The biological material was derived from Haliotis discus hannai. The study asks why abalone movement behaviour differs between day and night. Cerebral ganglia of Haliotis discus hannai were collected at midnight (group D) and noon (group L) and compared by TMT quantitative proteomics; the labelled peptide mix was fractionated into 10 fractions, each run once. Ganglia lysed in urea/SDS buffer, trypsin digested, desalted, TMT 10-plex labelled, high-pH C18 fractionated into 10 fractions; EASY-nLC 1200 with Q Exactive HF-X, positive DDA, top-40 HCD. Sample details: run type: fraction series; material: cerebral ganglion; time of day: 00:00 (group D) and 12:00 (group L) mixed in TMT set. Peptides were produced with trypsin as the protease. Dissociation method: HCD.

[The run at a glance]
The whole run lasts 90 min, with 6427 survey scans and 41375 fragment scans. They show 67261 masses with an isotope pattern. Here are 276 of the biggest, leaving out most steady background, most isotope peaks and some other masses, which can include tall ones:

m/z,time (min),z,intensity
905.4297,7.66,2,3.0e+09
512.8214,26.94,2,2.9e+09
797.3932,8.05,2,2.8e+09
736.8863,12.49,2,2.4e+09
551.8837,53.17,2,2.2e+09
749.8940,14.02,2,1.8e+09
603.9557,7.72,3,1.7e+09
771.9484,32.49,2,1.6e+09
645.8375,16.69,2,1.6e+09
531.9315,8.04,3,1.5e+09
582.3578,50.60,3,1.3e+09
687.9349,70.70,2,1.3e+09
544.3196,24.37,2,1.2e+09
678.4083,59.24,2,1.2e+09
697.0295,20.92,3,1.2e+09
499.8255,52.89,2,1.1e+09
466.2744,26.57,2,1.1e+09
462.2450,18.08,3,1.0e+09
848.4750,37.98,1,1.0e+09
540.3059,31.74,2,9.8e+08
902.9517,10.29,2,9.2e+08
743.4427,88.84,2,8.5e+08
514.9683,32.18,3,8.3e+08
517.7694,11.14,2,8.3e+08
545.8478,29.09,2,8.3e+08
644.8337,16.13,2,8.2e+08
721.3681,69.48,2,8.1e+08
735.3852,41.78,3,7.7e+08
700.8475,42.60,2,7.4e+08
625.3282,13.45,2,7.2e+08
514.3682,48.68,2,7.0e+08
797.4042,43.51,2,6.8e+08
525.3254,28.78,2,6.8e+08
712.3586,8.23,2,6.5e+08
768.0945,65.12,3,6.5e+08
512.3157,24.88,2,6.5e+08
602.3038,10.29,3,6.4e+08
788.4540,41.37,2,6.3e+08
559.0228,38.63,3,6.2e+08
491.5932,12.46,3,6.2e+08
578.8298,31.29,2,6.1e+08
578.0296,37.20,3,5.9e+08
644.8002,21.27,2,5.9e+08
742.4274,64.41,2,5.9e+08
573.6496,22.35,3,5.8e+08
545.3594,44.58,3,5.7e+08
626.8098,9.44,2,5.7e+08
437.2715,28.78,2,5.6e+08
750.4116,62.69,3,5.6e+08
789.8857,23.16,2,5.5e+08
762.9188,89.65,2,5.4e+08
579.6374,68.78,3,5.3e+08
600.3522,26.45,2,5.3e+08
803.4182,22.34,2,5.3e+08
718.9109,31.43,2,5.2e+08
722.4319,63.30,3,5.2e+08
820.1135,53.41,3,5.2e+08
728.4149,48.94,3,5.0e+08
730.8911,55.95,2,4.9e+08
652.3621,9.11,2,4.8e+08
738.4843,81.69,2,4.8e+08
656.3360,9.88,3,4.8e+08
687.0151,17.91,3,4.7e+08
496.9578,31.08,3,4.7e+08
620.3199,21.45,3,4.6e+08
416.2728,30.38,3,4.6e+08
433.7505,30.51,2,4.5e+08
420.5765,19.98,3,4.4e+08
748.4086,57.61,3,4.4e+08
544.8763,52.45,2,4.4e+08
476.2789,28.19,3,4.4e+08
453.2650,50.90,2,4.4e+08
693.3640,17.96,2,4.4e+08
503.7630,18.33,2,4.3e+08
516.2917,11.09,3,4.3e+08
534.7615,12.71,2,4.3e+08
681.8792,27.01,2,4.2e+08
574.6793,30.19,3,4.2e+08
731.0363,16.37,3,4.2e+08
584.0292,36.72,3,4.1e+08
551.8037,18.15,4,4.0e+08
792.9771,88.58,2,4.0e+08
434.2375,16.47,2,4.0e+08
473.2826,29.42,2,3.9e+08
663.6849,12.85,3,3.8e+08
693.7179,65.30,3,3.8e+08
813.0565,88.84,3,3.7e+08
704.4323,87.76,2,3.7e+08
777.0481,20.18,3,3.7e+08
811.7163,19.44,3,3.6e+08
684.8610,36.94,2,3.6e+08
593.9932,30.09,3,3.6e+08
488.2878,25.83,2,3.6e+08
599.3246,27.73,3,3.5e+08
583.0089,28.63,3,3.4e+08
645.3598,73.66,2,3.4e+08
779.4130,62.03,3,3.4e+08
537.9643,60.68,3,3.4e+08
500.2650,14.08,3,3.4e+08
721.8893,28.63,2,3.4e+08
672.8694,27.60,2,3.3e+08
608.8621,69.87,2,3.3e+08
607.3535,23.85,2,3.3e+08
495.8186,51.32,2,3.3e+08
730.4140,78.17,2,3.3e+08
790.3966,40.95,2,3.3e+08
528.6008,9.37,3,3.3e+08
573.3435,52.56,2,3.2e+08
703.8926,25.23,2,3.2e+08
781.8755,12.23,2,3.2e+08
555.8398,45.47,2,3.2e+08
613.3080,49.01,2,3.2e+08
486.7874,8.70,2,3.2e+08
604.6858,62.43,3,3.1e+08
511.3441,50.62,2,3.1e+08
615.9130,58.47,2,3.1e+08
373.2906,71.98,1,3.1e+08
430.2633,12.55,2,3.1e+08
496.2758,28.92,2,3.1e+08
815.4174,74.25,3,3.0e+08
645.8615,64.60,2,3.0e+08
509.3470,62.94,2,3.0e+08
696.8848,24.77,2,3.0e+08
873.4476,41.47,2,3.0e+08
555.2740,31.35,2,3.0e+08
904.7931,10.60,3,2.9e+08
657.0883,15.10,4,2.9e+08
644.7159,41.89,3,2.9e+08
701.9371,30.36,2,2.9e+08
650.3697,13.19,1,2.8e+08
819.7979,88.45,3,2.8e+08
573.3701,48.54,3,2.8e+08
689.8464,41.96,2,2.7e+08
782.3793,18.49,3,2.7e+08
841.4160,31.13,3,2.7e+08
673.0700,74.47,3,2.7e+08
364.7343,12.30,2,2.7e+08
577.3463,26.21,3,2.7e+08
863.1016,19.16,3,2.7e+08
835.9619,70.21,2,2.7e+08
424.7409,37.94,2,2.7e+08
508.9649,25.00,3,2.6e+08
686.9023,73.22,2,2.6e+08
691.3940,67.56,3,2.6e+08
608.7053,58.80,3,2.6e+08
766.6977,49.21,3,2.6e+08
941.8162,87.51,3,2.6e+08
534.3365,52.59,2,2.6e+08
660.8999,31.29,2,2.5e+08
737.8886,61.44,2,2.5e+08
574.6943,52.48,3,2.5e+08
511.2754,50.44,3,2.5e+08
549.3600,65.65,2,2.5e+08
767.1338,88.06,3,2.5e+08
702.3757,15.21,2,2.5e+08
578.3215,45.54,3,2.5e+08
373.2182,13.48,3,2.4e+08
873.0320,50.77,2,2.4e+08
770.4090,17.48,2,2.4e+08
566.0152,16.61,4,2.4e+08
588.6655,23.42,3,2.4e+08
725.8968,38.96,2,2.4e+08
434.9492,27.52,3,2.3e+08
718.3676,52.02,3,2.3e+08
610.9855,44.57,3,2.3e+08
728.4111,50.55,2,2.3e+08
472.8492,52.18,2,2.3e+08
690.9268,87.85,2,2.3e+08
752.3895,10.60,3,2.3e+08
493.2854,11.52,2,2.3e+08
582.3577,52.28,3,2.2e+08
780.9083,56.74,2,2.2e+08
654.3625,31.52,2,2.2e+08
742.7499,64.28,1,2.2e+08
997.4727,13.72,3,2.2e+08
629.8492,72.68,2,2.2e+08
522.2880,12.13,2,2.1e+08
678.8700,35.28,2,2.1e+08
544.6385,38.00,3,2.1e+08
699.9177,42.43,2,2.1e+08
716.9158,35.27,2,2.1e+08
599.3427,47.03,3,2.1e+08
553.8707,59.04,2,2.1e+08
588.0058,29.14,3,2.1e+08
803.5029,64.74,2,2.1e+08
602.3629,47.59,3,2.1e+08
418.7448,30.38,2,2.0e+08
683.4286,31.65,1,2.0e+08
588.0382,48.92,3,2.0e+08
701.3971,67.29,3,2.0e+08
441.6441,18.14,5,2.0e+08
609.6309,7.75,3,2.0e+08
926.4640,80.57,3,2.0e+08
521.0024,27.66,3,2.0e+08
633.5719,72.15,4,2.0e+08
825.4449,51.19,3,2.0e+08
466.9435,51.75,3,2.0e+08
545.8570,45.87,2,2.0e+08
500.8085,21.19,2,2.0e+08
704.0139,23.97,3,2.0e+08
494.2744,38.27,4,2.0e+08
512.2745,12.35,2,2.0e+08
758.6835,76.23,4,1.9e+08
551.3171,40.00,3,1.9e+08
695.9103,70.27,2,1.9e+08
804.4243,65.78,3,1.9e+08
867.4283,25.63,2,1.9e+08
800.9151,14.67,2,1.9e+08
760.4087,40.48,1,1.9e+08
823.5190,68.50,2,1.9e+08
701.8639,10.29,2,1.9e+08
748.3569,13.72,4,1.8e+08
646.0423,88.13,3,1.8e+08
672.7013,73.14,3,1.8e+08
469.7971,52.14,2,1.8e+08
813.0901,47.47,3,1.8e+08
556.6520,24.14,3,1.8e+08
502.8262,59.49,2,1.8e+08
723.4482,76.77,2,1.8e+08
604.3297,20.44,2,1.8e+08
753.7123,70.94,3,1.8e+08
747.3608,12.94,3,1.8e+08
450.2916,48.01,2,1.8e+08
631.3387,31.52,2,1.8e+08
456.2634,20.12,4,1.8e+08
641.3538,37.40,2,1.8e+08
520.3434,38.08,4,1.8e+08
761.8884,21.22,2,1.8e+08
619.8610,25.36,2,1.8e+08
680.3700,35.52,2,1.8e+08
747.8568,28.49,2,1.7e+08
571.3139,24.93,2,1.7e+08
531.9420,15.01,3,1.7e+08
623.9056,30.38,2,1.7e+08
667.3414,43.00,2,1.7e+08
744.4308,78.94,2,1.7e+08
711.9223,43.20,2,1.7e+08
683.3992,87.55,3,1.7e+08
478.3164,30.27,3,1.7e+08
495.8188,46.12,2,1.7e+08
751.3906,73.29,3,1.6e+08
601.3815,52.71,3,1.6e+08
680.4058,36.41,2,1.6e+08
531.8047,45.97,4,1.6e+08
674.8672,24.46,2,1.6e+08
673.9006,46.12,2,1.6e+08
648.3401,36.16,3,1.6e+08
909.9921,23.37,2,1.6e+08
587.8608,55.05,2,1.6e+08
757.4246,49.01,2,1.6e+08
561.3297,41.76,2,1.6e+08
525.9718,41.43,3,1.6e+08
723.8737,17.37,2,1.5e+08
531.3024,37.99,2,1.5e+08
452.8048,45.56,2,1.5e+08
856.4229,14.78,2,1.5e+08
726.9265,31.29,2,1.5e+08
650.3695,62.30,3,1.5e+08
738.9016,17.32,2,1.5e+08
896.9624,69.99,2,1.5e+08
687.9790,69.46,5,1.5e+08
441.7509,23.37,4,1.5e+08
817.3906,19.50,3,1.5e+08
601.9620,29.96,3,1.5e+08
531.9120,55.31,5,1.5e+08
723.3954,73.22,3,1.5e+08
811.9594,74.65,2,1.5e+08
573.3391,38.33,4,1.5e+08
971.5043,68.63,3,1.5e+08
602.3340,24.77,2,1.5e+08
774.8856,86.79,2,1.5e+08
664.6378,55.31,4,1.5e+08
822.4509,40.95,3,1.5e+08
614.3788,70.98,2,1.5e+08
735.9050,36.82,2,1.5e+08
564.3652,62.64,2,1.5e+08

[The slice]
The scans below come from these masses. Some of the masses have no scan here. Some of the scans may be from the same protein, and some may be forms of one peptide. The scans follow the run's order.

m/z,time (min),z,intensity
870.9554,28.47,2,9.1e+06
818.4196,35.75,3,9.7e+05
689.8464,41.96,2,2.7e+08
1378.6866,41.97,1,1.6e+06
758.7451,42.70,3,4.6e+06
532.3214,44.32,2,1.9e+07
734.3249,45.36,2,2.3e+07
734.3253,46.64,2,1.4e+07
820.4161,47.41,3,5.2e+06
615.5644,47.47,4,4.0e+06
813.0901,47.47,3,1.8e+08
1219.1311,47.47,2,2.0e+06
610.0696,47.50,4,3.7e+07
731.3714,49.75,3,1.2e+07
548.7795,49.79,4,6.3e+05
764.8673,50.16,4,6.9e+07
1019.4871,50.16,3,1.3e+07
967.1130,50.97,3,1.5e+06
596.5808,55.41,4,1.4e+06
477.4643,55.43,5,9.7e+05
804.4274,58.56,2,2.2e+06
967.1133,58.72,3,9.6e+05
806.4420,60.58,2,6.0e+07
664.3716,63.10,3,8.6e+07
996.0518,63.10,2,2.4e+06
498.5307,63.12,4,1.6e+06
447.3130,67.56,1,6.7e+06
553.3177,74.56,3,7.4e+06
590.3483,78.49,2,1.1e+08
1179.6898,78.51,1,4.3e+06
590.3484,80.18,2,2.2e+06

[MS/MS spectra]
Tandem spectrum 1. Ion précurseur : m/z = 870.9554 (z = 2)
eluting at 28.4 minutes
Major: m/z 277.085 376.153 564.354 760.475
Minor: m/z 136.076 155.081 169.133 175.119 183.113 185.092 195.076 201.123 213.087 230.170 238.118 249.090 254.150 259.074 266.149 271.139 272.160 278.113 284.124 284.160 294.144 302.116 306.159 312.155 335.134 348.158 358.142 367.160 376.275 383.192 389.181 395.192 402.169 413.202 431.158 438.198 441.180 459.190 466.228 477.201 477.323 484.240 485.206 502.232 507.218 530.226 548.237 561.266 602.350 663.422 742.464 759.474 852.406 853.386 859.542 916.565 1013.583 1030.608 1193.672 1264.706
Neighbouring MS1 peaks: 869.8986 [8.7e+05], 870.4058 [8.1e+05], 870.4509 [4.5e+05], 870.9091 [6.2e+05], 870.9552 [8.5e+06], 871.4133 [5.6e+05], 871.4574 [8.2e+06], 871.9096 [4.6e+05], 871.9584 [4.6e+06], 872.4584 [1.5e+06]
Leading candidate: M[Oxidation]EVTAYNGVPVSTK[TMT6plex], probability 0.99
From: Hemocyanin type 1 (A0A7R6RYX0, Haliotis discus)
Annotated peaks:
y5: 760.475
y3: 564.354
b2: 277.085
b3: 376.153
y1: 376.275
y2: 477.323
tag ion: 230.170
b3-CH4SO: 312.155
y7: 916.565
b4-H2O: 459.190
b2-H2O: 259.074
y8: 1030.608
a2: 249.090
y9: 1193.672
y6: 859.542
internal YNG: 335.134
b4: 477.201
y4: 663.422
b3-H2O: 358.142
b5-H2O: 530.226
b2-CH4SO: 213.087
y5-H2O: 742.464
Y immonium: 136.076
b5: 548.237
a3: 348.158
internal VT: 201.123
internal GVP: 254.150
internal PVS: 284.160
internal YN: 278.113
b4-CH4SO: 413.202
internal VTA: 272.160
y10: 1264.706
internal NGV: 271.139
b5-CH4SO: 484.240
y8-NH3: 1013.583
internal PVS-H2O: 266.149
internal VT-H2O: 183.113

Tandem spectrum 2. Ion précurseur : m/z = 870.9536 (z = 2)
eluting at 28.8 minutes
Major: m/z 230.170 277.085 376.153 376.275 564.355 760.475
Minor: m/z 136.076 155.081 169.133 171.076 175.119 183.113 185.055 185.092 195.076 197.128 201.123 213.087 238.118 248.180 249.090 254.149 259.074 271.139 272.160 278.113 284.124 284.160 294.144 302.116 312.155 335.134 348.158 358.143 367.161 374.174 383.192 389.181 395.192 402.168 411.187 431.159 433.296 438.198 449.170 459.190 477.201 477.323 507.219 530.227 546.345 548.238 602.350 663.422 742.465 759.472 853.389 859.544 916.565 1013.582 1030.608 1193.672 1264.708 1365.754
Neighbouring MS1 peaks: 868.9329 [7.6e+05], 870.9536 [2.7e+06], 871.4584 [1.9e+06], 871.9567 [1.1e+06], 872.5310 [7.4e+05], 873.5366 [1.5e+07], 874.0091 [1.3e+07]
Same precursor as scan 1 and at about the same time. The peaks in common include scan 1's y3, y4, y5, y6, y7, y8, y9 and y10.
Leading candidate: M[Oxidation]EVTAYNGVPVSTK[TMT6plex], probability 0.99
From: Hemocyanin type 1 (A0A7R6RYX0, Haliotis discus)
Annotated peaks:
y5: 760.475
y3: 564.355
b2: 277.085
b3: 376.153
y1: 376.275
tag ion: 230.170
y2: 477.323
b3-CH4SO: 312.155
y7: 916.565
b4-H2O: 459.190
b2-H2O: 259.074
y8: 1030.608
a2: 249.090
y9: 1193.672
y6: 859.544
y4: 663.422
b3-H2O: 358.143
y5-H2O: 742.465
b2-CH4SO: 213.087
b4: 477.201
Y immonium: 136.076
b5-H2O: 530.227
internal VP-CO: 169.133
internal YNG: 335.134
b5: 548.238
internal VT: 201.123
internal GVP: 254.149
a3: 348.158
internal YN: 278.113
internal NGV: 271.139
internal PVS: 284.160
y8-NH3: 1013.582
y11: 1365.754
y3-H2O: 546.345
internal VT-H2O: 183.113
internal VTA: 272.160
y10: 1264.708
internal VP: 197.128

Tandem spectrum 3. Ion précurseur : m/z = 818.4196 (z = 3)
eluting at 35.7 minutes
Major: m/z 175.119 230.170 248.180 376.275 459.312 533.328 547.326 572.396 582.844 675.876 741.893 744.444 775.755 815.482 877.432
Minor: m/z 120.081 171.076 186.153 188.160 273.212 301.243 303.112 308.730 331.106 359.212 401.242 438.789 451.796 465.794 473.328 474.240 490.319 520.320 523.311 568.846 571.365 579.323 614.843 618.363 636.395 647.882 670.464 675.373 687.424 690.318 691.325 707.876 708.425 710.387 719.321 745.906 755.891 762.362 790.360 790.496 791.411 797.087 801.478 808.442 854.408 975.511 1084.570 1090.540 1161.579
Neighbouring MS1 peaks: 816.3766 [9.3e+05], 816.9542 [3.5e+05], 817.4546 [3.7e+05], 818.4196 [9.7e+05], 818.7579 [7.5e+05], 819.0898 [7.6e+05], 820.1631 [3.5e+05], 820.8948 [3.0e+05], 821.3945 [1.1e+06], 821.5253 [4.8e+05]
Leading candidate: [TMT6plex]-M[Oxidation]K[TMT6plex]PYYAADC[Carbamidomethyl]AGDLM[Oxidation]K[TMT6plex], probability 0.90
From: Hemocyanin type 1 (A0A7R6RYX0, Haliotis discus)
Annotated peaks:
tag ion: 230.170
y1: 376.275
y3-CH4SO: 572.396
y5-CH4SO: 744.444
y2-CH4SO: 459.312
y6-CH4SO: 815.482
y7-CH4SO: 975.511
b5^2: 579.323
b8^2: 707.876
y8-CH4SO: 1090.540
y4-CH4SO: 687.424
y9-CH4SO: 1161.579
b6^2: 614.843
b2-CH4SO: 670.464
y5: 808.442
y3: 636.395
y2: 523.311
y5-NH3: 791.411
p-CH4SO^3: 797.087

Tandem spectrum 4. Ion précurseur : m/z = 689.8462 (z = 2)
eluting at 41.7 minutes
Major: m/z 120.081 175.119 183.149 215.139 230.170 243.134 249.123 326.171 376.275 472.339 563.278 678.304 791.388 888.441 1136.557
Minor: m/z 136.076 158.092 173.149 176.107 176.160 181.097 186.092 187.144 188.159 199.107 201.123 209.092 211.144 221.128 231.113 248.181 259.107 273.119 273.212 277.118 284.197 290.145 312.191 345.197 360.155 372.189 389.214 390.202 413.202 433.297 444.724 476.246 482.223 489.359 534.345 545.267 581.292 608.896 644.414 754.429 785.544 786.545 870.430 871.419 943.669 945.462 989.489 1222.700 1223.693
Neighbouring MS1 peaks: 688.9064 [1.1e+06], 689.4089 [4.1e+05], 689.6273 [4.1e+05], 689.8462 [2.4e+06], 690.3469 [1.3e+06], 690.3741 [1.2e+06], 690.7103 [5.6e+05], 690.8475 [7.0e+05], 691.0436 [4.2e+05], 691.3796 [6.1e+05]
Leading candidate: IEFTPIDSSVDR, probability 0.99
From: Hemocyanin type 1 (A0A7R6RYX0, Haliotis discus)
Annotated peaks:
b2: 243.134
y8: 888.441
y5: 563.278
a2: 215.139
y1: 175.119
y6: 678.304
F immonium: 120.081
internal PI-CO: 183.149
internal FT: 249.123
y7: 791.388
y10: 1136.557
internal PID: 326.171
internal FT-CO: 221.128
internal PI: 211.144
y9: 989.489
internal TPI: 312.191
y2-NH3: 273.119
internal FT-H2O: 231.113
internal EF-H2O: 259.107
y8^2: 444.724
b3: 390.202
y1-NH3: 158.092
y4: 476.246
y2: 290.145
y5-H2O: 545.267
y8-H2O: 870.430
internal PIDS: 413.202
y8-NH3: 871.419
internal EF: 277.118
internal TP-H2O: 181.097
internal TP: 199.107
y3: 389.214
b3-H2O: 372.189

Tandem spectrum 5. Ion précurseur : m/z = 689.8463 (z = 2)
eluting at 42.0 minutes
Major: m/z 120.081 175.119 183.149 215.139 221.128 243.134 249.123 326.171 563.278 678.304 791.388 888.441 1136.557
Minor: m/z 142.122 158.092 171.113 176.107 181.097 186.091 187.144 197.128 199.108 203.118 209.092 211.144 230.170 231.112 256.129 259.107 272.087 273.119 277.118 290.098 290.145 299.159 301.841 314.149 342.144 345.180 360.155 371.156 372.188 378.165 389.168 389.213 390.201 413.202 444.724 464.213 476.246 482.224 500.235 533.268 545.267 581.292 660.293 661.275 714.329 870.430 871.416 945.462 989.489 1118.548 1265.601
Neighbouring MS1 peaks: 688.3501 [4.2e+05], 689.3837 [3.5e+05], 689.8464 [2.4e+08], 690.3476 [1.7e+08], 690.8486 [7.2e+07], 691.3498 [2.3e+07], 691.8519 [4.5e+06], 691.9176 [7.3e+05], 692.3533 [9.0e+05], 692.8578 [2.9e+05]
The same precursor as scan 4 and at about the same time. The peaks in common include scan 4's y4, y5, y6, y7, y8, y8^2, y9 and y10.
Leading candidate: IEFTPIDSSVDR, probability 0.99
From: Hemocyanin type 1 (A0A7R6RYX0, Haliotis discus)
Annotated peaks:
b2: 243.134
y8: 888.441
y5: 563.278
a2: 215.139
y1: 175.119
y6: 678.304
F immonium: 120.081
internal PI-CO: 183.149
internal FT: 249.123
internal PID: 326.171
y7: 791.388
y10: 1136.557
internal FT-CO: 221.128
internal EFT-H2O: 360.155
y9: 989.489
y2-NH3: 273.119
internal PI: 211.144
y4: 476.246
internal EF-H2O: 259.107
internal FT-H2O: 231.112
b3: 390.201
y8-H2O: 870.430
y8-NH3: 871.416
y5-H2O: 545.267
internal PIDS: 413.202
y1-NH3: 158.092
y8^2: 444.724
internal EF: 277.118
internal DSS-H2O: 272.087
internal TP-H2O: 181.097
y10-H2O: 1118.548
b3-H2O: 372.188
internal PIDSS: 500.235
y2: 290.145
y6-NH3: 661.275
y11: 1265.601
y3: 389.213
internal DSSV: 389.168
internal EFT: 378.165
internal TP-CO: 171.113
internal DSS: 290.098
y6-H2O: 660.293
internal TP: 199.108

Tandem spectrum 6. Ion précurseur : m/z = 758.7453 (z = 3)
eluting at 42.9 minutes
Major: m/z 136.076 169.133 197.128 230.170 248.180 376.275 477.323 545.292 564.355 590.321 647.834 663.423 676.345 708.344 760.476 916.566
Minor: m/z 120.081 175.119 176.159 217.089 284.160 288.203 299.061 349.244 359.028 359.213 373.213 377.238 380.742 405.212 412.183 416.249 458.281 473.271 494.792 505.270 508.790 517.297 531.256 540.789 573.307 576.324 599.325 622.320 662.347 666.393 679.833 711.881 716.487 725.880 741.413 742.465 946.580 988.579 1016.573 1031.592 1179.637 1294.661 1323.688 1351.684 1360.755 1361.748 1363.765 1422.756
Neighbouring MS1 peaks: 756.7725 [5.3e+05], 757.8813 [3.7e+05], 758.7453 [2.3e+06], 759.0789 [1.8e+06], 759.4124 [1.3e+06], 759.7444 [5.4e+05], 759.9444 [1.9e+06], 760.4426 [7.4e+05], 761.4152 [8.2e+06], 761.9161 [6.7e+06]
Relative to scan 1, this peptide measures about 533.32 Da heavier. Shared peaks include that scan's y1, y2, y3, y4, y5 and y7.
Leading candidate: [TMT6plex]-FRM[Oxidation]EVTAYN[Deamidated]GVPVSTK[TMT6plex], probability 0.99
From: Hemocyanin type 1 (A0A7R6RYX0, Haliotis discus)
Annotated peaks:
y3: 564.355
y5: 760.476
tag ion: 230.170
y1: 376.275
internal VP-CO: 169.133
y4: 663.423
y2: 477.323
y7: 916.566
b10^2: 708.344
internal VP: 197.128
Y immonium: 136.076
b10-CH4SO: 1351.684
y5^2: 380.742
b9^2: 679.833
b9-CH4SO: 1294.661
b7^2: 540.789
y5-H2O: 742.465
b7-CH4SO: 1016.573
b8^2: 622.320
b1: 377.238
b8-CH4SO: 1179.637
y8: 1031.592
a1: 349.244
internal PVS: 284.160
F immonium: 120.081
b6^2: 505.270
b4^2: 405.212

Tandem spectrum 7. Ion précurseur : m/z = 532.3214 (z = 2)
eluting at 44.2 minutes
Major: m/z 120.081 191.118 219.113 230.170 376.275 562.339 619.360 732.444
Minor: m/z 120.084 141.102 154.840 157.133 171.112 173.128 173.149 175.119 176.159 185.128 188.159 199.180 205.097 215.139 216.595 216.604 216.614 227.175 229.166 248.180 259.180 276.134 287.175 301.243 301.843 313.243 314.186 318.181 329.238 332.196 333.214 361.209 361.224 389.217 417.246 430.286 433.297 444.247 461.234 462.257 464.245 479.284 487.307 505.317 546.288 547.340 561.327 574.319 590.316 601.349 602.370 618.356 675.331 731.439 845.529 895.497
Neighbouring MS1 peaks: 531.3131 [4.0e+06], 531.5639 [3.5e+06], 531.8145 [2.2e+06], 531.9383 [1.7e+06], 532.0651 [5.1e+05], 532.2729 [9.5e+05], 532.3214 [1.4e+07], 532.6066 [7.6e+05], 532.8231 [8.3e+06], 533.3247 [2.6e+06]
Leading candidate: FAILGGEK[TMT6plex], probability 0.99
From: Hemocyanin type 1 (A0A7R6RYX0, Haliotis discus)
Annotated peaks:
y4: 619.360
b2: 219.113
y5: 732.444
tag ion: 230.170
y1: 376.275
a2: 191.118
F immonium: 120.081
y3: 562.339
b3: 332.196
internal IL-CO: 199.180
y2: 505.317
internal IL: 227.175
y6: 845.529
internal AI-CO: 157.133
internal AI: 185.128
internal LG: 171.112
y4-H2O: 601.349
y2-H2O: 487.307
b3-H2O: 314.186

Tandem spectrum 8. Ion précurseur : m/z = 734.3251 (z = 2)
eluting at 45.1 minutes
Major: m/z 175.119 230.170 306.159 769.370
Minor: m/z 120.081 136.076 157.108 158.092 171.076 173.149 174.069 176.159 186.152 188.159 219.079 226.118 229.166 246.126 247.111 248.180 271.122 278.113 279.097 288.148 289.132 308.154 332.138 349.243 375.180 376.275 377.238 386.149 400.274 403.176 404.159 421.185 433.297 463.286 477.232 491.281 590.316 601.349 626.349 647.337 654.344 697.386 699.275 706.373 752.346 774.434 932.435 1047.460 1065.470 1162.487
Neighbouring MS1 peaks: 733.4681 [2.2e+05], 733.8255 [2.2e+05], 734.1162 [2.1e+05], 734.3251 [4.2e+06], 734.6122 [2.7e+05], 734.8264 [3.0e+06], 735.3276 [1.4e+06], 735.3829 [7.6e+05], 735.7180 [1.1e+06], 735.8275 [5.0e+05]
Leading candidate: [TMT6plex]-FNYDYDN[Deamidated]MR, probability 0.99
From: Hemocyanin type 1 (A0A7R6RYX0, Haliotis discus)
Annotated peaks:
y2: 306.159
tag ion: 230.170
y1: 175.119
b4: 769.370
y2-NH3: 289.132
y3: 421.185
b2: 491.281
b1: 377.238
b7: 1162.487
b6: 1047.460
y1-NH3: 158.092
a1: 349.243
Y immonium: 136.076
a3: 626.349
b3: 654.344
y5: 699.275
y3-NH3: 404.159
y3-H2O: 403.176
F immonium: 120.081
y2-H2O: 288.148
b5: 932.435
a2: 463.286
y1-H2O: 157.108
internal YD: 279.097
b4-NH3: 752.346
internal NY: 278.113

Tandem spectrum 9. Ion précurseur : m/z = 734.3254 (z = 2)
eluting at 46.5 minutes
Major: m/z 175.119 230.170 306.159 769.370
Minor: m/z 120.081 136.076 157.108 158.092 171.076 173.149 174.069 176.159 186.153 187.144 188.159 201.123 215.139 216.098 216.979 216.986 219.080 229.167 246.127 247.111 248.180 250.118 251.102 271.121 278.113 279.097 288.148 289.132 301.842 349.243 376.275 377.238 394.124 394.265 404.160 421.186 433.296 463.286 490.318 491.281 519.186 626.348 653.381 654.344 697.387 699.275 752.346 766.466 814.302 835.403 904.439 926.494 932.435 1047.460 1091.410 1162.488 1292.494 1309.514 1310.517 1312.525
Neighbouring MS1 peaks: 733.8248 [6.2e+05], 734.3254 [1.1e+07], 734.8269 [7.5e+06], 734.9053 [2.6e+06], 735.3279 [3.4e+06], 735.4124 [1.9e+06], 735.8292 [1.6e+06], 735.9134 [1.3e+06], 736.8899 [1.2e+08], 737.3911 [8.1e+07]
Same precursor as scan 8. Recurring here: that scan's b4, b5, b6, b7, y1, y2, y3 and y5.
Leading candidate: [TMT6plex]-FNYDYDN[Deamidated]MR, probability 0.99
From: Hemocyanin type 1 (A0A7R6RYX0, Haliotis discus)
Annotated peaks:
y2: 306.159
tag ion: 230.170
y1: 175.119
b4: 769.370
b2: 491.281
y3: 421.186
y5: 699.275
y2-NH3: 289.132
b7: 1162.488
b1: 377.238
y1-NH3: 158.092
Y immonium: 136.076
a1: 349.243
b6: 1047.460
a3: 626.348
b3: 654.344
a2: 463.286
internal DYD: 394.124
internal YD: 279.097
internal YD-CO: 251.102
y3-NH3: 404.160
internal NY-CO: 250.118
y8: 1091.410
internal NY: 278.113
F immonium: 120.081
b5: 932.435
y6: 814.302
a5: 904.439
y4-NH3: 519.186
y1-H2O: 157.108
y2-H2O: 288.148
b4-NH3: 752.346

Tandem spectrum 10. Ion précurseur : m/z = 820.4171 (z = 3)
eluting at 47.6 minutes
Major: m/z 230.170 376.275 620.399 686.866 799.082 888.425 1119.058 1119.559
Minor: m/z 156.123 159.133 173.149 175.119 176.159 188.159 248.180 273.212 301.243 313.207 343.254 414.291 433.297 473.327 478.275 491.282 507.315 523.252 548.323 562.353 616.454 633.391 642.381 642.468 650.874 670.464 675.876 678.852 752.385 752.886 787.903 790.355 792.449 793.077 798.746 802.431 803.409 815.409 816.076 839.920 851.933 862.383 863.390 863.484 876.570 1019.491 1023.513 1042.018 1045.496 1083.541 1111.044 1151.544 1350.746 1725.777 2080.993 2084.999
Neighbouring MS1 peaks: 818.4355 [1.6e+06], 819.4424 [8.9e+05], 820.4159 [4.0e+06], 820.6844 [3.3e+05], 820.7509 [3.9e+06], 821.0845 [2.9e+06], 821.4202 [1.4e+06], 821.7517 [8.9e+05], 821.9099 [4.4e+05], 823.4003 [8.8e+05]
Leading candidate: [TMT6plex]-M[Oxidation]K[TMT6plex]PYYAADC[Carbamidomethyl]AGDLMK[TMT6plex] plus a sodium ion in place of a proton (+21.982 Da), site not determined, probability 0.90
From: Hemocyanin type 1 (A0A7R6RYX0, Haliotis discus)
Annotated peaks:
p-CH4SO^3: 799.082
tag ion: 230.170
y3: 620.399
y1: 376.275
b2-CH4SO: 670.464
y7: 1023.513
y2: 507.315
y13^2: 863.390
y5: 792.449
y13: 1725.777
y6: 863.484
y14^2: 1042.018

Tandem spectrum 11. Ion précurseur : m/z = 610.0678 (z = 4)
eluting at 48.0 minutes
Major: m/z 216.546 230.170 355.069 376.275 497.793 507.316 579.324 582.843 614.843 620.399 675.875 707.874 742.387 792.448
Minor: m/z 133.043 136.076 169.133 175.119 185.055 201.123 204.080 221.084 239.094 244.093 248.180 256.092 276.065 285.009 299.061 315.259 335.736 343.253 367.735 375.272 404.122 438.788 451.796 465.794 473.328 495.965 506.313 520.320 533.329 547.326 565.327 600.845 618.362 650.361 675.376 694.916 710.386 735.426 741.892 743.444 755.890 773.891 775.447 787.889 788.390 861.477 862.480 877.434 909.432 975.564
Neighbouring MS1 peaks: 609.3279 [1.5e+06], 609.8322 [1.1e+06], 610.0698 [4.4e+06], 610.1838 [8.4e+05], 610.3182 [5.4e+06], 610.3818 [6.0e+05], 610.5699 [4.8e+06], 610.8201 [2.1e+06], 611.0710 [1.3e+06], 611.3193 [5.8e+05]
Relative to scan 3, this peptide measures about 15.99 Da lighter. The peaks in common include that scan's b5^2, b6^2, b8^2 and y1. Shifted by that mass: scan 3's y2 to 507.316, y3 to 620.399, y5 to 792.448.
Leading candidate: [TMT6plex]-M[Oxidation]K[TMT6plex]PYYAADC[Carbamidomethyl]AGDLMK[TMT6plex], probability 0.99
From: Hemocyanin type 1 (A0A7R6RYX0, Haliotis discus)
Annotated peaks:
y1: 376.275
y2: 507.316
tag ion: 230.170
b6^2: 614.843
b5^2: 579.324
y3: 620.399
b8^2: 707.874
b4^2: 497.793
y5: 792.448
b7^2: 650.361
internal AGD: 244.093
C(cam) immonium: 133.043
y4: 735.426
Y immonium: 136.076
b2^2: 367.735
b9^2 isotope: 788.390
b12^2: 909.432
b9^2: 787.889
internal DC[Carbamidomethyl]: 276.065
internal DC[Carbamidomethyl]AG: 404.122

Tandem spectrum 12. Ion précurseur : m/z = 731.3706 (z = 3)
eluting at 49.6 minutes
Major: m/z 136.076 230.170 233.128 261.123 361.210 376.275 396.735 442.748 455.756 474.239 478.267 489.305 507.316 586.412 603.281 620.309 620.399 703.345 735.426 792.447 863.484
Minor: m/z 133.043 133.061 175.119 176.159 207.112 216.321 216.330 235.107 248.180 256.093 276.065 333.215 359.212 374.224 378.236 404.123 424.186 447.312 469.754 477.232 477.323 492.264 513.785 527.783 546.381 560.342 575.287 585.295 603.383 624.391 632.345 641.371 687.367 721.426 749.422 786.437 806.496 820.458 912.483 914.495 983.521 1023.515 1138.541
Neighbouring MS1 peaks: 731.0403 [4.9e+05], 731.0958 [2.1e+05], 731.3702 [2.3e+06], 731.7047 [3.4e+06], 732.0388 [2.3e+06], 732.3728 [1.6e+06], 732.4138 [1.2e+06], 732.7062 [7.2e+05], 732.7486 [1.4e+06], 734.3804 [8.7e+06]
Relative to scan 11, the neutral mass is about 245.15 Da lighter. The peaks in common include that scan's y1, y2, y3, y4 and y5. Shifted by that mass, divided by the ion's charge: that scan's b6^2 to 492.264, b7^2 to 527.783, b8^2 to 585.295.
Leading candidate: MK[TMT6plex]PYYAADC[Carbamidomethyl]AGDLMK[TMT6plex], probability 0.99
From: Hemocyanin type 1 (A0A7R6RYX0, Haliotis discus)
Annotated peaks:
y1: 376.275
tag ion: 230.170
y2: 507.316
y3: 620.399
y5: 792.447
Y immonium: 136.076
b2: 489.305
internal PY-CO: 233.128
y6: 863.484
internal PY: 261.123
y4: 735.426
internal YA: 235.107
b4: 749.422
b6^2: 492.264
internal YA-CO: 207.112
a4: 721.426
C(cam) immonium: 133.043
y7: 1023.515
b5: 912.483
internal PYY: 424.186
y8: 1138.541
b8^2: 585.295
internal DC[Carbamidomethyl]: 276.065
b6: 983.521
b7^2: 527.783
internal DC[Carbamidomethyl]AG: 404.123
y4-H2O^2: 359.212

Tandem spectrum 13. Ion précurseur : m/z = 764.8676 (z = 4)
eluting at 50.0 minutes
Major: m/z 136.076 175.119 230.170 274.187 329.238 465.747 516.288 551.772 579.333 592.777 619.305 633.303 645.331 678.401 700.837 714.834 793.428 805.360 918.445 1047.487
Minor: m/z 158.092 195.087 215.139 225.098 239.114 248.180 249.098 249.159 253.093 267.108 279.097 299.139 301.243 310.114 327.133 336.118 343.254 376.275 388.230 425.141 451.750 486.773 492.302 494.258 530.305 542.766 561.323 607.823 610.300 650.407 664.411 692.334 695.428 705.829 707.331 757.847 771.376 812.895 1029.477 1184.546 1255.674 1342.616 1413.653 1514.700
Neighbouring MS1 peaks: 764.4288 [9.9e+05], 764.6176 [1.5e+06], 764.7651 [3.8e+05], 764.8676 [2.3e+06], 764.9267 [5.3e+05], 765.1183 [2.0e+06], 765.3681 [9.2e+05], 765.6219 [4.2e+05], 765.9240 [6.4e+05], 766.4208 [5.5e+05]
Leading candidate: [TMT6plex]-VYSVDHGDYYITAGTHELC[Carbamidomethyl]EQNVR via the M+1 peak, probability 0.99
From: Hemocyanin type 1 (A0A7R6RYX0, Haliotis discus)
Annotated peaks:
b8^2: 551.772
b5: 793.428
y7: 918.445
b9^2: 633.303
y8: 1047.487
y6: 805.360
b10^2: 714.834
y2: 274.187
tag ion: 230.170
Y immonium: 136.076
b3: 579.333
b6^2: 465.747
y1: 175.119
b1: 329.238
y4: 516.288
b4: 678.401
y5: 645.331
y9^2: 592.777
b2: 492.302
b8-H2O^2: 542.766
b12-H2O^2: 812.895
y9: 1184.546
b7^2: 494.258
y11: 1342.616
internal GDY: 336.118
b11^2: 771.376
internal HE: 267.108
internal DHG: 310.114
a1: 301.243
internal TH: 239.114
y13: 1514.700
internal YY-CO: 299.139
y12: 1413.653
internal DH: 253.093
internal HG: 195.087
b3-H2O: 561.323
y3: 388.230
y8-H2O: 1029.477
internal YY: 327.133
a4: 650.407
y13^2: 757.847
internal DH-CO: 225.098
internal DY: 279.097
b10-H2O^2: 705.829
y12^2: 707.331
y1-NH3: 158.092
internal DHGD: 425.141
internal IT: 215.139
internal HE-H2O: 249.098

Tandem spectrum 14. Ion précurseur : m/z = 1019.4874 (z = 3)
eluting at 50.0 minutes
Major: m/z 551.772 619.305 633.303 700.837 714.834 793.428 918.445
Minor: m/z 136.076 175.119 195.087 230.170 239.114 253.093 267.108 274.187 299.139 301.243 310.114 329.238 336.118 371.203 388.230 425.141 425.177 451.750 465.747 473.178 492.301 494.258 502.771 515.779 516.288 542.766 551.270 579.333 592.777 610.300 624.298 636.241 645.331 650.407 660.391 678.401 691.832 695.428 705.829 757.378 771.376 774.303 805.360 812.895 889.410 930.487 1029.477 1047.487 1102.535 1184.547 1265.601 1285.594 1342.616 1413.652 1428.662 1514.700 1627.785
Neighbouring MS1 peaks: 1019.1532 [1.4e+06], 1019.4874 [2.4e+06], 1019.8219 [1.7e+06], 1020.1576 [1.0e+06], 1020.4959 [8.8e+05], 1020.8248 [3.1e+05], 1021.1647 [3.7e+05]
Leading candidate: [TMT6plex]-VYSVDHGDYYITAGTHELC[Carbamidomethyl]EQNVR via the M+1 peak, probability 0.99
From: Hemocyanin type 1 (A0A7R6RYX0, Haliotis discus)
Annotated peaks:
b8^2: 551.772
b9^2: 633.303
b5: 793.428
b10^2: 714.834
y7: 918.445
y8: 1047.487
tag ion: 230.170
y13: 1514.700
y11: 1342.616
b6^2: 465.747
b1: 329.238
y6: 805.360
y9: 1184.547
b7^2: 494.258
y4: 516.288
y12: 1413.652
b3: 579.333
b8-H2O^2: 542.766
b12-H2O^2: 812.895
a1: 301.243
b4: 678.401
y1: 175.119
b2: 492.301
Y immonium: 136.076
y9^2: 592.777
b8: 1102.535
internal DHG: 310.114
b6: 930.487
y5: 645.331
y14: 1627.785
b11^2: 771.376
y10: 1285.594
internal TH: 239.114
internal HE: 267.108
internal DHGD: 425.141
b9-H2O^2: 624.298
b10: 1428.662
y3: 388.230
b9: 1265.601
b10-H2O^2: 705.829
y2: 274.187
internal GDY: 336.118
y8-H2O: 1029.477
y3-NH3: 371.203
internal HG: 195.087
b4-H2O: 660.391
a4: 650.407
internal GTHE: 425.177
internal HGDY: 473.178
internal DH: 253.093

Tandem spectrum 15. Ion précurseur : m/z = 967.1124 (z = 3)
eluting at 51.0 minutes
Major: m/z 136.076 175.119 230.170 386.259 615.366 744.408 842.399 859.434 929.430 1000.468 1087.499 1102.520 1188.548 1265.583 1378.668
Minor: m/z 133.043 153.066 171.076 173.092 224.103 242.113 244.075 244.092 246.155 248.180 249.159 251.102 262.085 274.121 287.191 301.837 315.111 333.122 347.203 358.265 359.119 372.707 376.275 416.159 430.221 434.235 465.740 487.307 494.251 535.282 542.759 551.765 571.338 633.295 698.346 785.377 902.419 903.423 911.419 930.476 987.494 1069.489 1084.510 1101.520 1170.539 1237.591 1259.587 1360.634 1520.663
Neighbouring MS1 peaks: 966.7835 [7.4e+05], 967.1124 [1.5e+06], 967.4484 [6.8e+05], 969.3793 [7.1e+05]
Leading candidate: [TMT6plex]-VYSVDHGDYYITAGTHELC[Carbamidomethyl]EQNV, probability 0.30
From: Hemocyanin type 1 (A0A7R6RYX0, Haliotis discus), if the peptide is right
Annotated peaks:
b8: 1102.520
Y immonium: 136.076
b9: 1265.583
b6^2: 465.740
b6: 930.476
b7: 987.494
b9^2: 633.295
a9: 1237.591
b8^2: 551.765
b7^2: 494.251
b17^2: 1069.489
b8-H2O: 1084.510
b8-H2O^2: 542.759

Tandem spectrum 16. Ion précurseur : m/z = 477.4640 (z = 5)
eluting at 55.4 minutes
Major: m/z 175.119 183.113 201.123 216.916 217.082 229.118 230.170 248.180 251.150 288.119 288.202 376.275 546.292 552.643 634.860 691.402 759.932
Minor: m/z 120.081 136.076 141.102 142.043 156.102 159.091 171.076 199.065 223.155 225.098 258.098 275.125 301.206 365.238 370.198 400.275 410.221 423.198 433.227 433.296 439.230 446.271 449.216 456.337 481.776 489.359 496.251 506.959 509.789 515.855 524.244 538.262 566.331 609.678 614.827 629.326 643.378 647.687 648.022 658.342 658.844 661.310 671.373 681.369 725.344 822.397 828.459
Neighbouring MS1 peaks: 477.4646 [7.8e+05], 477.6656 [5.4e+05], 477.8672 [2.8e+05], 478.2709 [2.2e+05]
Leading candidate: LDITDAVHHLHLK[TMT6plex]DEEIR, probability 0.99
From: Hemocyanin type 1 (A0A7R6RYX0, Haliotis discus)
Annotated peaks:
a2: 201.123
tag ion: 230.170
y2: 288.202
y1: 175.119
y10^2: 759.932
y8^2: 634.860
y9^2: 691.402
y4: 546.292
internal HL: 251.150
internal TD: 217.082
internal TDA: 288.119
y11^3: 552.643
b2: 229.118
internal HH: 275.125
y15^3: 681.369
y7^2: 566.331
internal HL-CO: 223.155
y11^2: 828.459
y5: 661.310
y14^3 isotope: 648.022
y6^2: 509.789
y10^3: 506.959
internal DAVH: 423.198
y14^3: 647.687
b8^2: 433.227

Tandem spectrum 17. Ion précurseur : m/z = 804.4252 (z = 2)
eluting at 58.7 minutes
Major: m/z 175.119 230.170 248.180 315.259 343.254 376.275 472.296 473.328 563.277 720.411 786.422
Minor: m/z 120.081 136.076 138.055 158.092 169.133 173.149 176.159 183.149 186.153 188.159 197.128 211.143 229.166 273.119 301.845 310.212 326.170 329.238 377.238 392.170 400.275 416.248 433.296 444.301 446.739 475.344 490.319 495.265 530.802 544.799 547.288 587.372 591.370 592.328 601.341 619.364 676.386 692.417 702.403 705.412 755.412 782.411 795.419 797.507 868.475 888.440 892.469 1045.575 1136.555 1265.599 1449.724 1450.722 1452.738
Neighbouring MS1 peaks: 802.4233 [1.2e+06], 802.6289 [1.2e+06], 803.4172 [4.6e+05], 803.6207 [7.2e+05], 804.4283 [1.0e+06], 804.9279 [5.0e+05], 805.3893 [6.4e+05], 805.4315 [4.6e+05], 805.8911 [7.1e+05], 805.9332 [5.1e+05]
Against scan 5, the neutral mass is about 229.16 Da heavier. Shared peaks include that scan's y1, y5, y8, y10 and y11. Moved by the same mass: that scan's b2 to 472.296, b3 to 619.364.
Leading candidate: [TMT6plex]-IEFTPIDSSVDR, probability 0.99
From: Hemocyanin type 1 (A0A7R6RYX0, Haliotis discus)
Annotated peaks:
tag ion: 230.170
y5: 563.277
y1: 175.119
b4: 720.411
b2: 472.296
b1: 343.254
a1: 315.259
b3: 619.364
y8: 888.440
internal PID: 326.170
b7: 1045.575
y1-NH3: 158.092
y11: 1265.599
y10: 1136.555
a3: 591.370
F immonium: 120.081
y2-NH3: 273.119
a2: 444.301
a4: 692.417
b4-H2O: 702.403
p-H2O^2: 795.419

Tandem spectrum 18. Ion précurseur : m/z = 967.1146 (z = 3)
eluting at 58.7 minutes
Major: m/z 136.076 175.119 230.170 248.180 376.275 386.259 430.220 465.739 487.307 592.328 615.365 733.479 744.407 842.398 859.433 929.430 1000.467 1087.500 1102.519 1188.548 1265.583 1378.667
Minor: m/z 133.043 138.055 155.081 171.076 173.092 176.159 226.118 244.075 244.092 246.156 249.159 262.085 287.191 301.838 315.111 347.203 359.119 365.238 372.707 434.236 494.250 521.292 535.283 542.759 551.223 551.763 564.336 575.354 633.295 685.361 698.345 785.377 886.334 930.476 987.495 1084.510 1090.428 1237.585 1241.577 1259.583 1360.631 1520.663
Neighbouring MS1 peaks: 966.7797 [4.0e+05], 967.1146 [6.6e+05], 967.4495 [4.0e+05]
Leading candidate: no confident match

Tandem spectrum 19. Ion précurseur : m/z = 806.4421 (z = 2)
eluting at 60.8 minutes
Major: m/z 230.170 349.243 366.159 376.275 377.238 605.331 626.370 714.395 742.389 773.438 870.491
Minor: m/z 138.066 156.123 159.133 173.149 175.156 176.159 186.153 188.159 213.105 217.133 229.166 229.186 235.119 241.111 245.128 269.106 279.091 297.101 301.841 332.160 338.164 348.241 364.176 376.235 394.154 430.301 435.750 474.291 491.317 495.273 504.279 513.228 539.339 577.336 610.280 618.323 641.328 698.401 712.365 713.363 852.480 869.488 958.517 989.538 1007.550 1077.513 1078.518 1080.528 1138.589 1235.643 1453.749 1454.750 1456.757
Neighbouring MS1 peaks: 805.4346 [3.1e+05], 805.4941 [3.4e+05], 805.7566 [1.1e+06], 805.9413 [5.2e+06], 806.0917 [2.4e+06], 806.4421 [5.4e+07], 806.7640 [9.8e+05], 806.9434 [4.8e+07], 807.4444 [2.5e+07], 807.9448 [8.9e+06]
Leading candidate: [TMT6plex]-FPMHPFSYK[TMT6plex], probability 0.99
From: Hemocyanin type 1 (A0A7R6RYX0, Haliotis discus)
Annotated peaks:
tag ion: 230.170
y5: 870.491
b1: 377.238
a1: 349.243
y3: 626.370
a4: 714.395
y1: 376.275
b3: 605.331
b4: 742.389
internal PMH: 366.159
y4: 773.438
y2: 539.339
y8: 1235.643
a3: 577.336
b2: 474.291
internal HP: 235.119
y6-H2O^2: 495.273
y6: 1007.550
y6-H2O: 989.538
y5-H2O: 852.480
y8^2: 618.323
internal MH: 269.106
internal PF-CO: 217.133
internal PFS: 332.160
y7: 1138.589
internal PF: 245.128
internal MH-CO: 241.111
internal PMHPF: 610.280
y5^2: 435.750
y6^2: 504.279
internal MHPF: 513.228

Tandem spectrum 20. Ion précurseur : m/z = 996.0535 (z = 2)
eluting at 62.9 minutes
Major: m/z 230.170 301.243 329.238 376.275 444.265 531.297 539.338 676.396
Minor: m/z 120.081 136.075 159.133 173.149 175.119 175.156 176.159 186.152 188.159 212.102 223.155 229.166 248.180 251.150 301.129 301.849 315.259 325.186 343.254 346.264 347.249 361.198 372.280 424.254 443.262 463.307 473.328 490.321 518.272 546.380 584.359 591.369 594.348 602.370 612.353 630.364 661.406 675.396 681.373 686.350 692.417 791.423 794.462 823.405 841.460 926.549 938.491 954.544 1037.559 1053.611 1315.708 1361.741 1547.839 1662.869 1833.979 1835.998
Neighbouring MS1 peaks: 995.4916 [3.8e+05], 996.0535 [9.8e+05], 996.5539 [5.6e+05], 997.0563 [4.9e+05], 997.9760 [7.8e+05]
Leading candidate: [TMT6plex]-VN[Deamidated]SVPNIVFDHYK[TMT6plex], probability 0.99
From: Hemocyanin type 1 (A0A7R6RYX0, Haliotis discus)
Annotated peaks:
b2: 444.265
tag ion: 230.170
y3: 676.396
y1: 376.275
b3: 531.297
y2: 539.338
b1: 329.238
a1: 301.243
b4: 630.364
y9: 1361.741
a4: 602.370
y11: 1547.839
y5: 938.491
y4: 791.423
internal PNI: 325.186
internal PN: 212.102
b10: 1315.708
y6: 1037.559
b7: 954.544
b6: 841.460
b8: 1053.611
internal VPNI: 424.254
y12: 1662.869
internal PNIVFD: 686.350
y9^2: 681.373
b4-H2O: 612.353
a7: 926.549
internal HY: 301.129
F immonium: 120.081
Y immonium: 136.075

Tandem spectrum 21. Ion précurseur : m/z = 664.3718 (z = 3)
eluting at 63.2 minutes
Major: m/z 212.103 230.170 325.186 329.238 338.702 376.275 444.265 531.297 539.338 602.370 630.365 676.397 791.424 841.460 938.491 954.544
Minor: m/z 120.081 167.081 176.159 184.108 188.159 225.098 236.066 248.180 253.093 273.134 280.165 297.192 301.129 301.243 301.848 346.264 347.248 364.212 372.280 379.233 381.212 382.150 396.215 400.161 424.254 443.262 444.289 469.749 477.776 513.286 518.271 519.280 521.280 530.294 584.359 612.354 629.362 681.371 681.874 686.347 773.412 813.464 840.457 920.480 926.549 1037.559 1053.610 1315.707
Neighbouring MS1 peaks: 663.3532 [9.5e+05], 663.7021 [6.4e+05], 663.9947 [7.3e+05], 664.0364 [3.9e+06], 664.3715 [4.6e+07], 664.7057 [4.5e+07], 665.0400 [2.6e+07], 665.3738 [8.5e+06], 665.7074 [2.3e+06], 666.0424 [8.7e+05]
Same neutral mass as scan 20, at another charge and at about the same time. Shared peaks include that scan's b10, y1, y2, y3, y4, y5, y6 and y9^2.
Leading candidate: [TMT6plex]-VN[Deamidated]SVPNIVFDHYK[TMT6plex], probability 0.99
From: Hemocyanin type 1 (A0A7R6RYX0, Haliotis discus)
Annotated peaks:
b2: 444.265
b4: 630.365
y2: 539.338
b6: 841.460
y1: 376.275
internal PN: 212.103
y3: 676.397
tag ion: 230.170
b3: 531.297
y5: 938.491
a4: 602.370
b1: 329.238
b7: 954.544
y4: 791.424
internal PNI: 325.186
y3^2: 338.702
a1: 301.243
internal DH: 253.093
y6: 1037.559
a7: 926.549
F immonium: 120.081
b4-H2O: 612.354
a6: 813.464
internal FDH: 400.161
b3-H2O: 513.286
internal HY: 301.129
internal HY-CO: 273.134
internal DH-CO: 225.098
internal PN-CO: 184.108
b8: 1053.610
y5-H2O: 920.480
y5^2: 469.749
y9^2 isotope: 681.874
b10: 1315.707
internal VPNI: 424.254
y9^2: 681.371
y6^2: 519.280
y4^2: 396.215
y4-H2O: 773.412
internal PNIVFD: 686.347

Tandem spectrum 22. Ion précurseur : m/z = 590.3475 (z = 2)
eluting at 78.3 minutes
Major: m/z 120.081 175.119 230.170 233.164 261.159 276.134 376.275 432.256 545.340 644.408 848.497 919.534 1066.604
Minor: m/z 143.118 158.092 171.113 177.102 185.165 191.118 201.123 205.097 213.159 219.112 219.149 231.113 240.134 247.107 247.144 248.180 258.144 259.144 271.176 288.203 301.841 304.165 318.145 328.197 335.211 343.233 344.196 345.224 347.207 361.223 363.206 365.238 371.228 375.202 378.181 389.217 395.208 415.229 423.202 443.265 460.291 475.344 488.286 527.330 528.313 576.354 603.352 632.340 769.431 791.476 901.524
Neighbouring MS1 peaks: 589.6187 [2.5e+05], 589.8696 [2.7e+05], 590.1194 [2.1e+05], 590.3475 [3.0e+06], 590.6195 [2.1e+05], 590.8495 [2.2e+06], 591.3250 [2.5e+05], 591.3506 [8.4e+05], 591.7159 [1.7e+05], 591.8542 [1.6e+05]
Leading candidate: IFAGFVLSGIR, probability 0.99
From: Hemocyanin type 1 (A0A7R6RYX0, Haliotis discus)
Annotated peaks:
F immonium: 120.081
y9: 919.534
a2: 233.164
y8: 848.497
b2: 261.159
y6: 644.408
y5: 545.340
internal FAG: 276.134
y1: 175.119
y4: 432.256
y10: 1066.604
y4-NH3: 415.229
internal FA: 219.112
y7: 791.476
internal AGFV: 375.202
internal FA-CO: 191.118
internal GFV: 304.165
y5-NH3: 528.313
y3: 345.224
y3-NH3: 328.197
internal GF: 205.097
y1-NH3: 158.092
y2-NH3: 271.176
internal LSG: 258.144
y9-H2O: 901.524
internal FV-CO: 219.149
internal GF-CO: 177.102
b4: 389.217
internal GI-CO: 143.118
internal VL: 213.159
internal LSG-H2O: 240.134
y2: 288.203
internal FAGF: 423.202
a4: 361.223
internal LS: 201.123
internal LSGI: 371.228
internal VL-CO: 185.165
y5-H2O: 527.330
internal GI: 171.113
internal FV: 247.144

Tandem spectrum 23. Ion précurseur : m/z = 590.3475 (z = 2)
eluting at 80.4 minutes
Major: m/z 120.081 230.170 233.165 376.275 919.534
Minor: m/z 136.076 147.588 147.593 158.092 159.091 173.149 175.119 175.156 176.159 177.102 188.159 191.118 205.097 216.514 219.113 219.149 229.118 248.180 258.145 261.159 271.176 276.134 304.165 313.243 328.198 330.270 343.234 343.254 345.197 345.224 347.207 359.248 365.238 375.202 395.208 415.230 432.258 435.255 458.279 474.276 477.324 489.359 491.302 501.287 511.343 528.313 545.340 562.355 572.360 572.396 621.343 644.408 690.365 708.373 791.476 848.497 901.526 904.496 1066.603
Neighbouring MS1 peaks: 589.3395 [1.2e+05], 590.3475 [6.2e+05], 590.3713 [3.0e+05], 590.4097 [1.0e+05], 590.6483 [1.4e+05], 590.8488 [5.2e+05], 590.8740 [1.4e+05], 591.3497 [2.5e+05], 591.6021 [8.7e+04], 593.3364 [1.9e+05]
Same precursor as scan 22, but 2 min later. Shared peaks include scan 22's y3, y4, y5, y6, y7, y8, y9 and y10.
Leading candidate: IFAGFVLSGIR, probability 0.99
From: Hemocyanin type 1 (A0A7R6RYX0, Haliotis discus)
Annotated peaks:
F immonium: 120.081
y9: 919.534
a2: 233.165
y8: 848.497
internal FAG: 276.134
y1: 175.119
b2: 261.159
y5: 545.340
y6: 644.408
y10: 1066.603
y4: 432.258
y4-NH3: 415.230
y7: 791.476
internal AGFV: 375.202
y1-NH3: 158.092
internal GFV: 304.165
y3-NH3: 328.198
y3: 345.224
internal LSG: 258.145
y5-NH3: 528.313
y2-NH3: 271.176
y9-H2O: 901.526

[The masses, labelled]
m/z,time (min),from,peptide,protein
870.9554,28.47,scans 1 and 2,M[Oxidation]EVTAYNGVPVSTK[TMT6plex],Hemocyanin type 1 (A0A7R6RYX0)
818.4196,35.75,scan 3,[TMT6plex]-M[Oxidation]K[TMT6plex]PYYAADC[Carbamidomethyl]AGDLM[Oxidation]K[TMT6plex],Hemocyanin type 1 (A0A7R6RYX0)
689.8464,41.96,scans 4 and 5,IEFTPIDSSVDR,Hemocyanin type 1 (A0A7R6RYX0)
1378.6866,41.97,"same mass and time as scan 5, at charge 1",IEFTPIDSSVDR,Hemocyanin type 1 (A0A7R6RYX0)
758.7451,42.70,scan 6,[TMT6plex]-FRM[Oxidation]EVTAYN[Deamidated]GVPVSTK[TMT6plex],Hemocyanin type 1 (A0A7R6RYX0)
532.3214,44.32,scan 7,FAILGGEK[TMT6plex],Hemocyanin type 1 (A0A7R6RYX0)
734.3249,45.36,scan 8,[TMT6plex]-FNYDYDN[Deamidated]MR,Hemocyanin type 1 (A0A7R6RYX0)
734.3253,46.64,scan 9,[TMT6plex]-FNYDYDN[Deamidated]MR,Hemocyanin type 1 (A0A7R6RYX0)
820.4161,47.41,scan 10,"[TMT6plex]-M[Oxidation]K[TMT6plex]PYYAADC[Carbamidomethyl]AGDLMK[TMT6plex] and a sodium ion in place of a proton (+21.982 Da), position not fixed by the fragments",Hemocyanin type 1 (A0A7R6RYX0)
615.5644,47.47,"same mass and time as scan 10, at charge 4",[TMT6plex]-M[Oxidation]K[TMT6plex]PYYAADC[Carbamidomethyl]AGDLMK[TMT6plex] with a sodium ion in place of a proton (+21.982 Da) (unlocalised),Hemocyanin type 1 (A0A7R6RYX0)
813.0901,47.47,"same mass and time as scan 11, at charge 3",[TMT6plex]-M[Oxidation]K[TMT6plex]PYYAADC[Carbamidomethyl]AGDLMK[TMT6plex],Hemocyanin type 1 (A0A7R6RYX0)
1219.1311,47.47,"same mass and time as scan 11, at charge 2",[TMT6plex]-M[Oxidation]K[TMT6plex]PYYAADC[Carbamidomethyl]AGDLMK[TMT6plex],Hemocyanin type 1 (A0A7R6RYX0)
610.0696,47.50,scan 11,[TMT6plex]-M[Oxidation]K[TMT6plex]PYYAADC[Carbamidomethyl]AGDLMK[TMT6plex],Hemocyanin type 1 (A0A7R6RYX0)
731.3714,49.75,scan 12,MK[TMT6plex]PYYAADC[Carbamidomethyl]AGDLMK[TMT6plex],Hemocyanin type 1 (A0A7R6RYX0)
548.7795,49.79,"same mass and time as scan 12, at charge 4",MK[TMT6plex]PYYAADC[Carbamidomethyl]AGDLMK[TMT6plex],Hemocyanin type 1 (A0A7R6RYX0)
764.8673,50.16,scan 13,[TMT6plex]-VYSVDHGDYYITAGTHELC[Carbamidomethyl]EQNVR via the M+1 peak,Hemocyanin type 1 (A0A7R6RYX0)
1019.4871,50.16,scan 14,[TMT6plex]-VYSVDHGDYYITAGTHELC[Carbamidomethyl]EQNVR via the M+1 peak,Hemocyanin type 1 (A0A7R6RYX0)
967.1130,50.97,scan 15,[TMT6plex]-VYSVDHGDYYITAGTHELC[Carbamidomethyl]EQNV (only a guess),"Hemocyanin type 1 (A0A7R6RYX0), if the peptide is right"
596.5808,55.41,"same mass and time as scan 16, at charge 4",LDITDAVHHLHLK[TMT6plex]DEEIR,Hemocyanin type 1 (A0A7R6RYX0)
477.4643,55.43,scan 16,LDITDAVHHLHLK[TMT6plex]DEEIR,Hemocyanin type 1 (A0A7R6RYX0)
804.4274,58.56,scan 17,[TMT6plex]-IEFTPIDSSVDR,Hemocyanin type 1 (A0A7R6RYX0)
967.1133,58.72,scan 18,unlabelled,-
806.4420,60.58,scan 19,[TMT6plex]-FPMHPFSYK[TMT6plex],Hemocyanin type 1 (A0A7R6RYX0)
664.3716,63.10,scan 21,[TMT6plex]-VN[Deamidated]SVPNIVFDHYK[TMT6plex],Hemocyanin type 1 (A0A7R6RYX0)
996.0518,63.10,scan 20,[TMT6plex]-VN[Deamidated]SVPNIVFDHYK[TMT6plex],Hemocyanin type 1 (A0A7R6RYX0)
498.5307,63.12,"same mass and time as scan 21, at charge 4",[TMT6plex]-VN[Deamidated]SVPNIVFDHYK[TMT6plex],Hemocyanin type 1 (A0A7R6RYX0)
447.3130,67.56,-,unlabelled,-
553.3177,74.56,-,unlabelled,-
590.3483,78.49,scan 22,IFAGFVLSGIR,Hemocyanin type 1 (A0A7R6RYX0)
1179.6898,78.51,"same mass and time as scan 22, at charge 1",IFAGFVLSGIR,Hemocyanin type 1 (A0A7R6RYX0)
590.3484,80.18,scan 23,IFAGFVLSGIR,Hemocyanin type 1 (A0A7R6RYX0)

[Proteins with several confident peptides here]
- Scans 1, 2, 3, 4, 5, 6, 7, 8, 9, 10, 11, 12, 13, 14, 16, 17, 19, 20, 21, 22 and 23: 11 peptides of Hemocyanin type 1 (A0A7R6RYX0, Haliotis discus). These scans cover residues 3147-3170, 3180-3201, 3223-3233, 3257-3264, 3276-3309, 3349-3360 and 3389-3412 of its 3420 residues. Scan 15 may belong here too.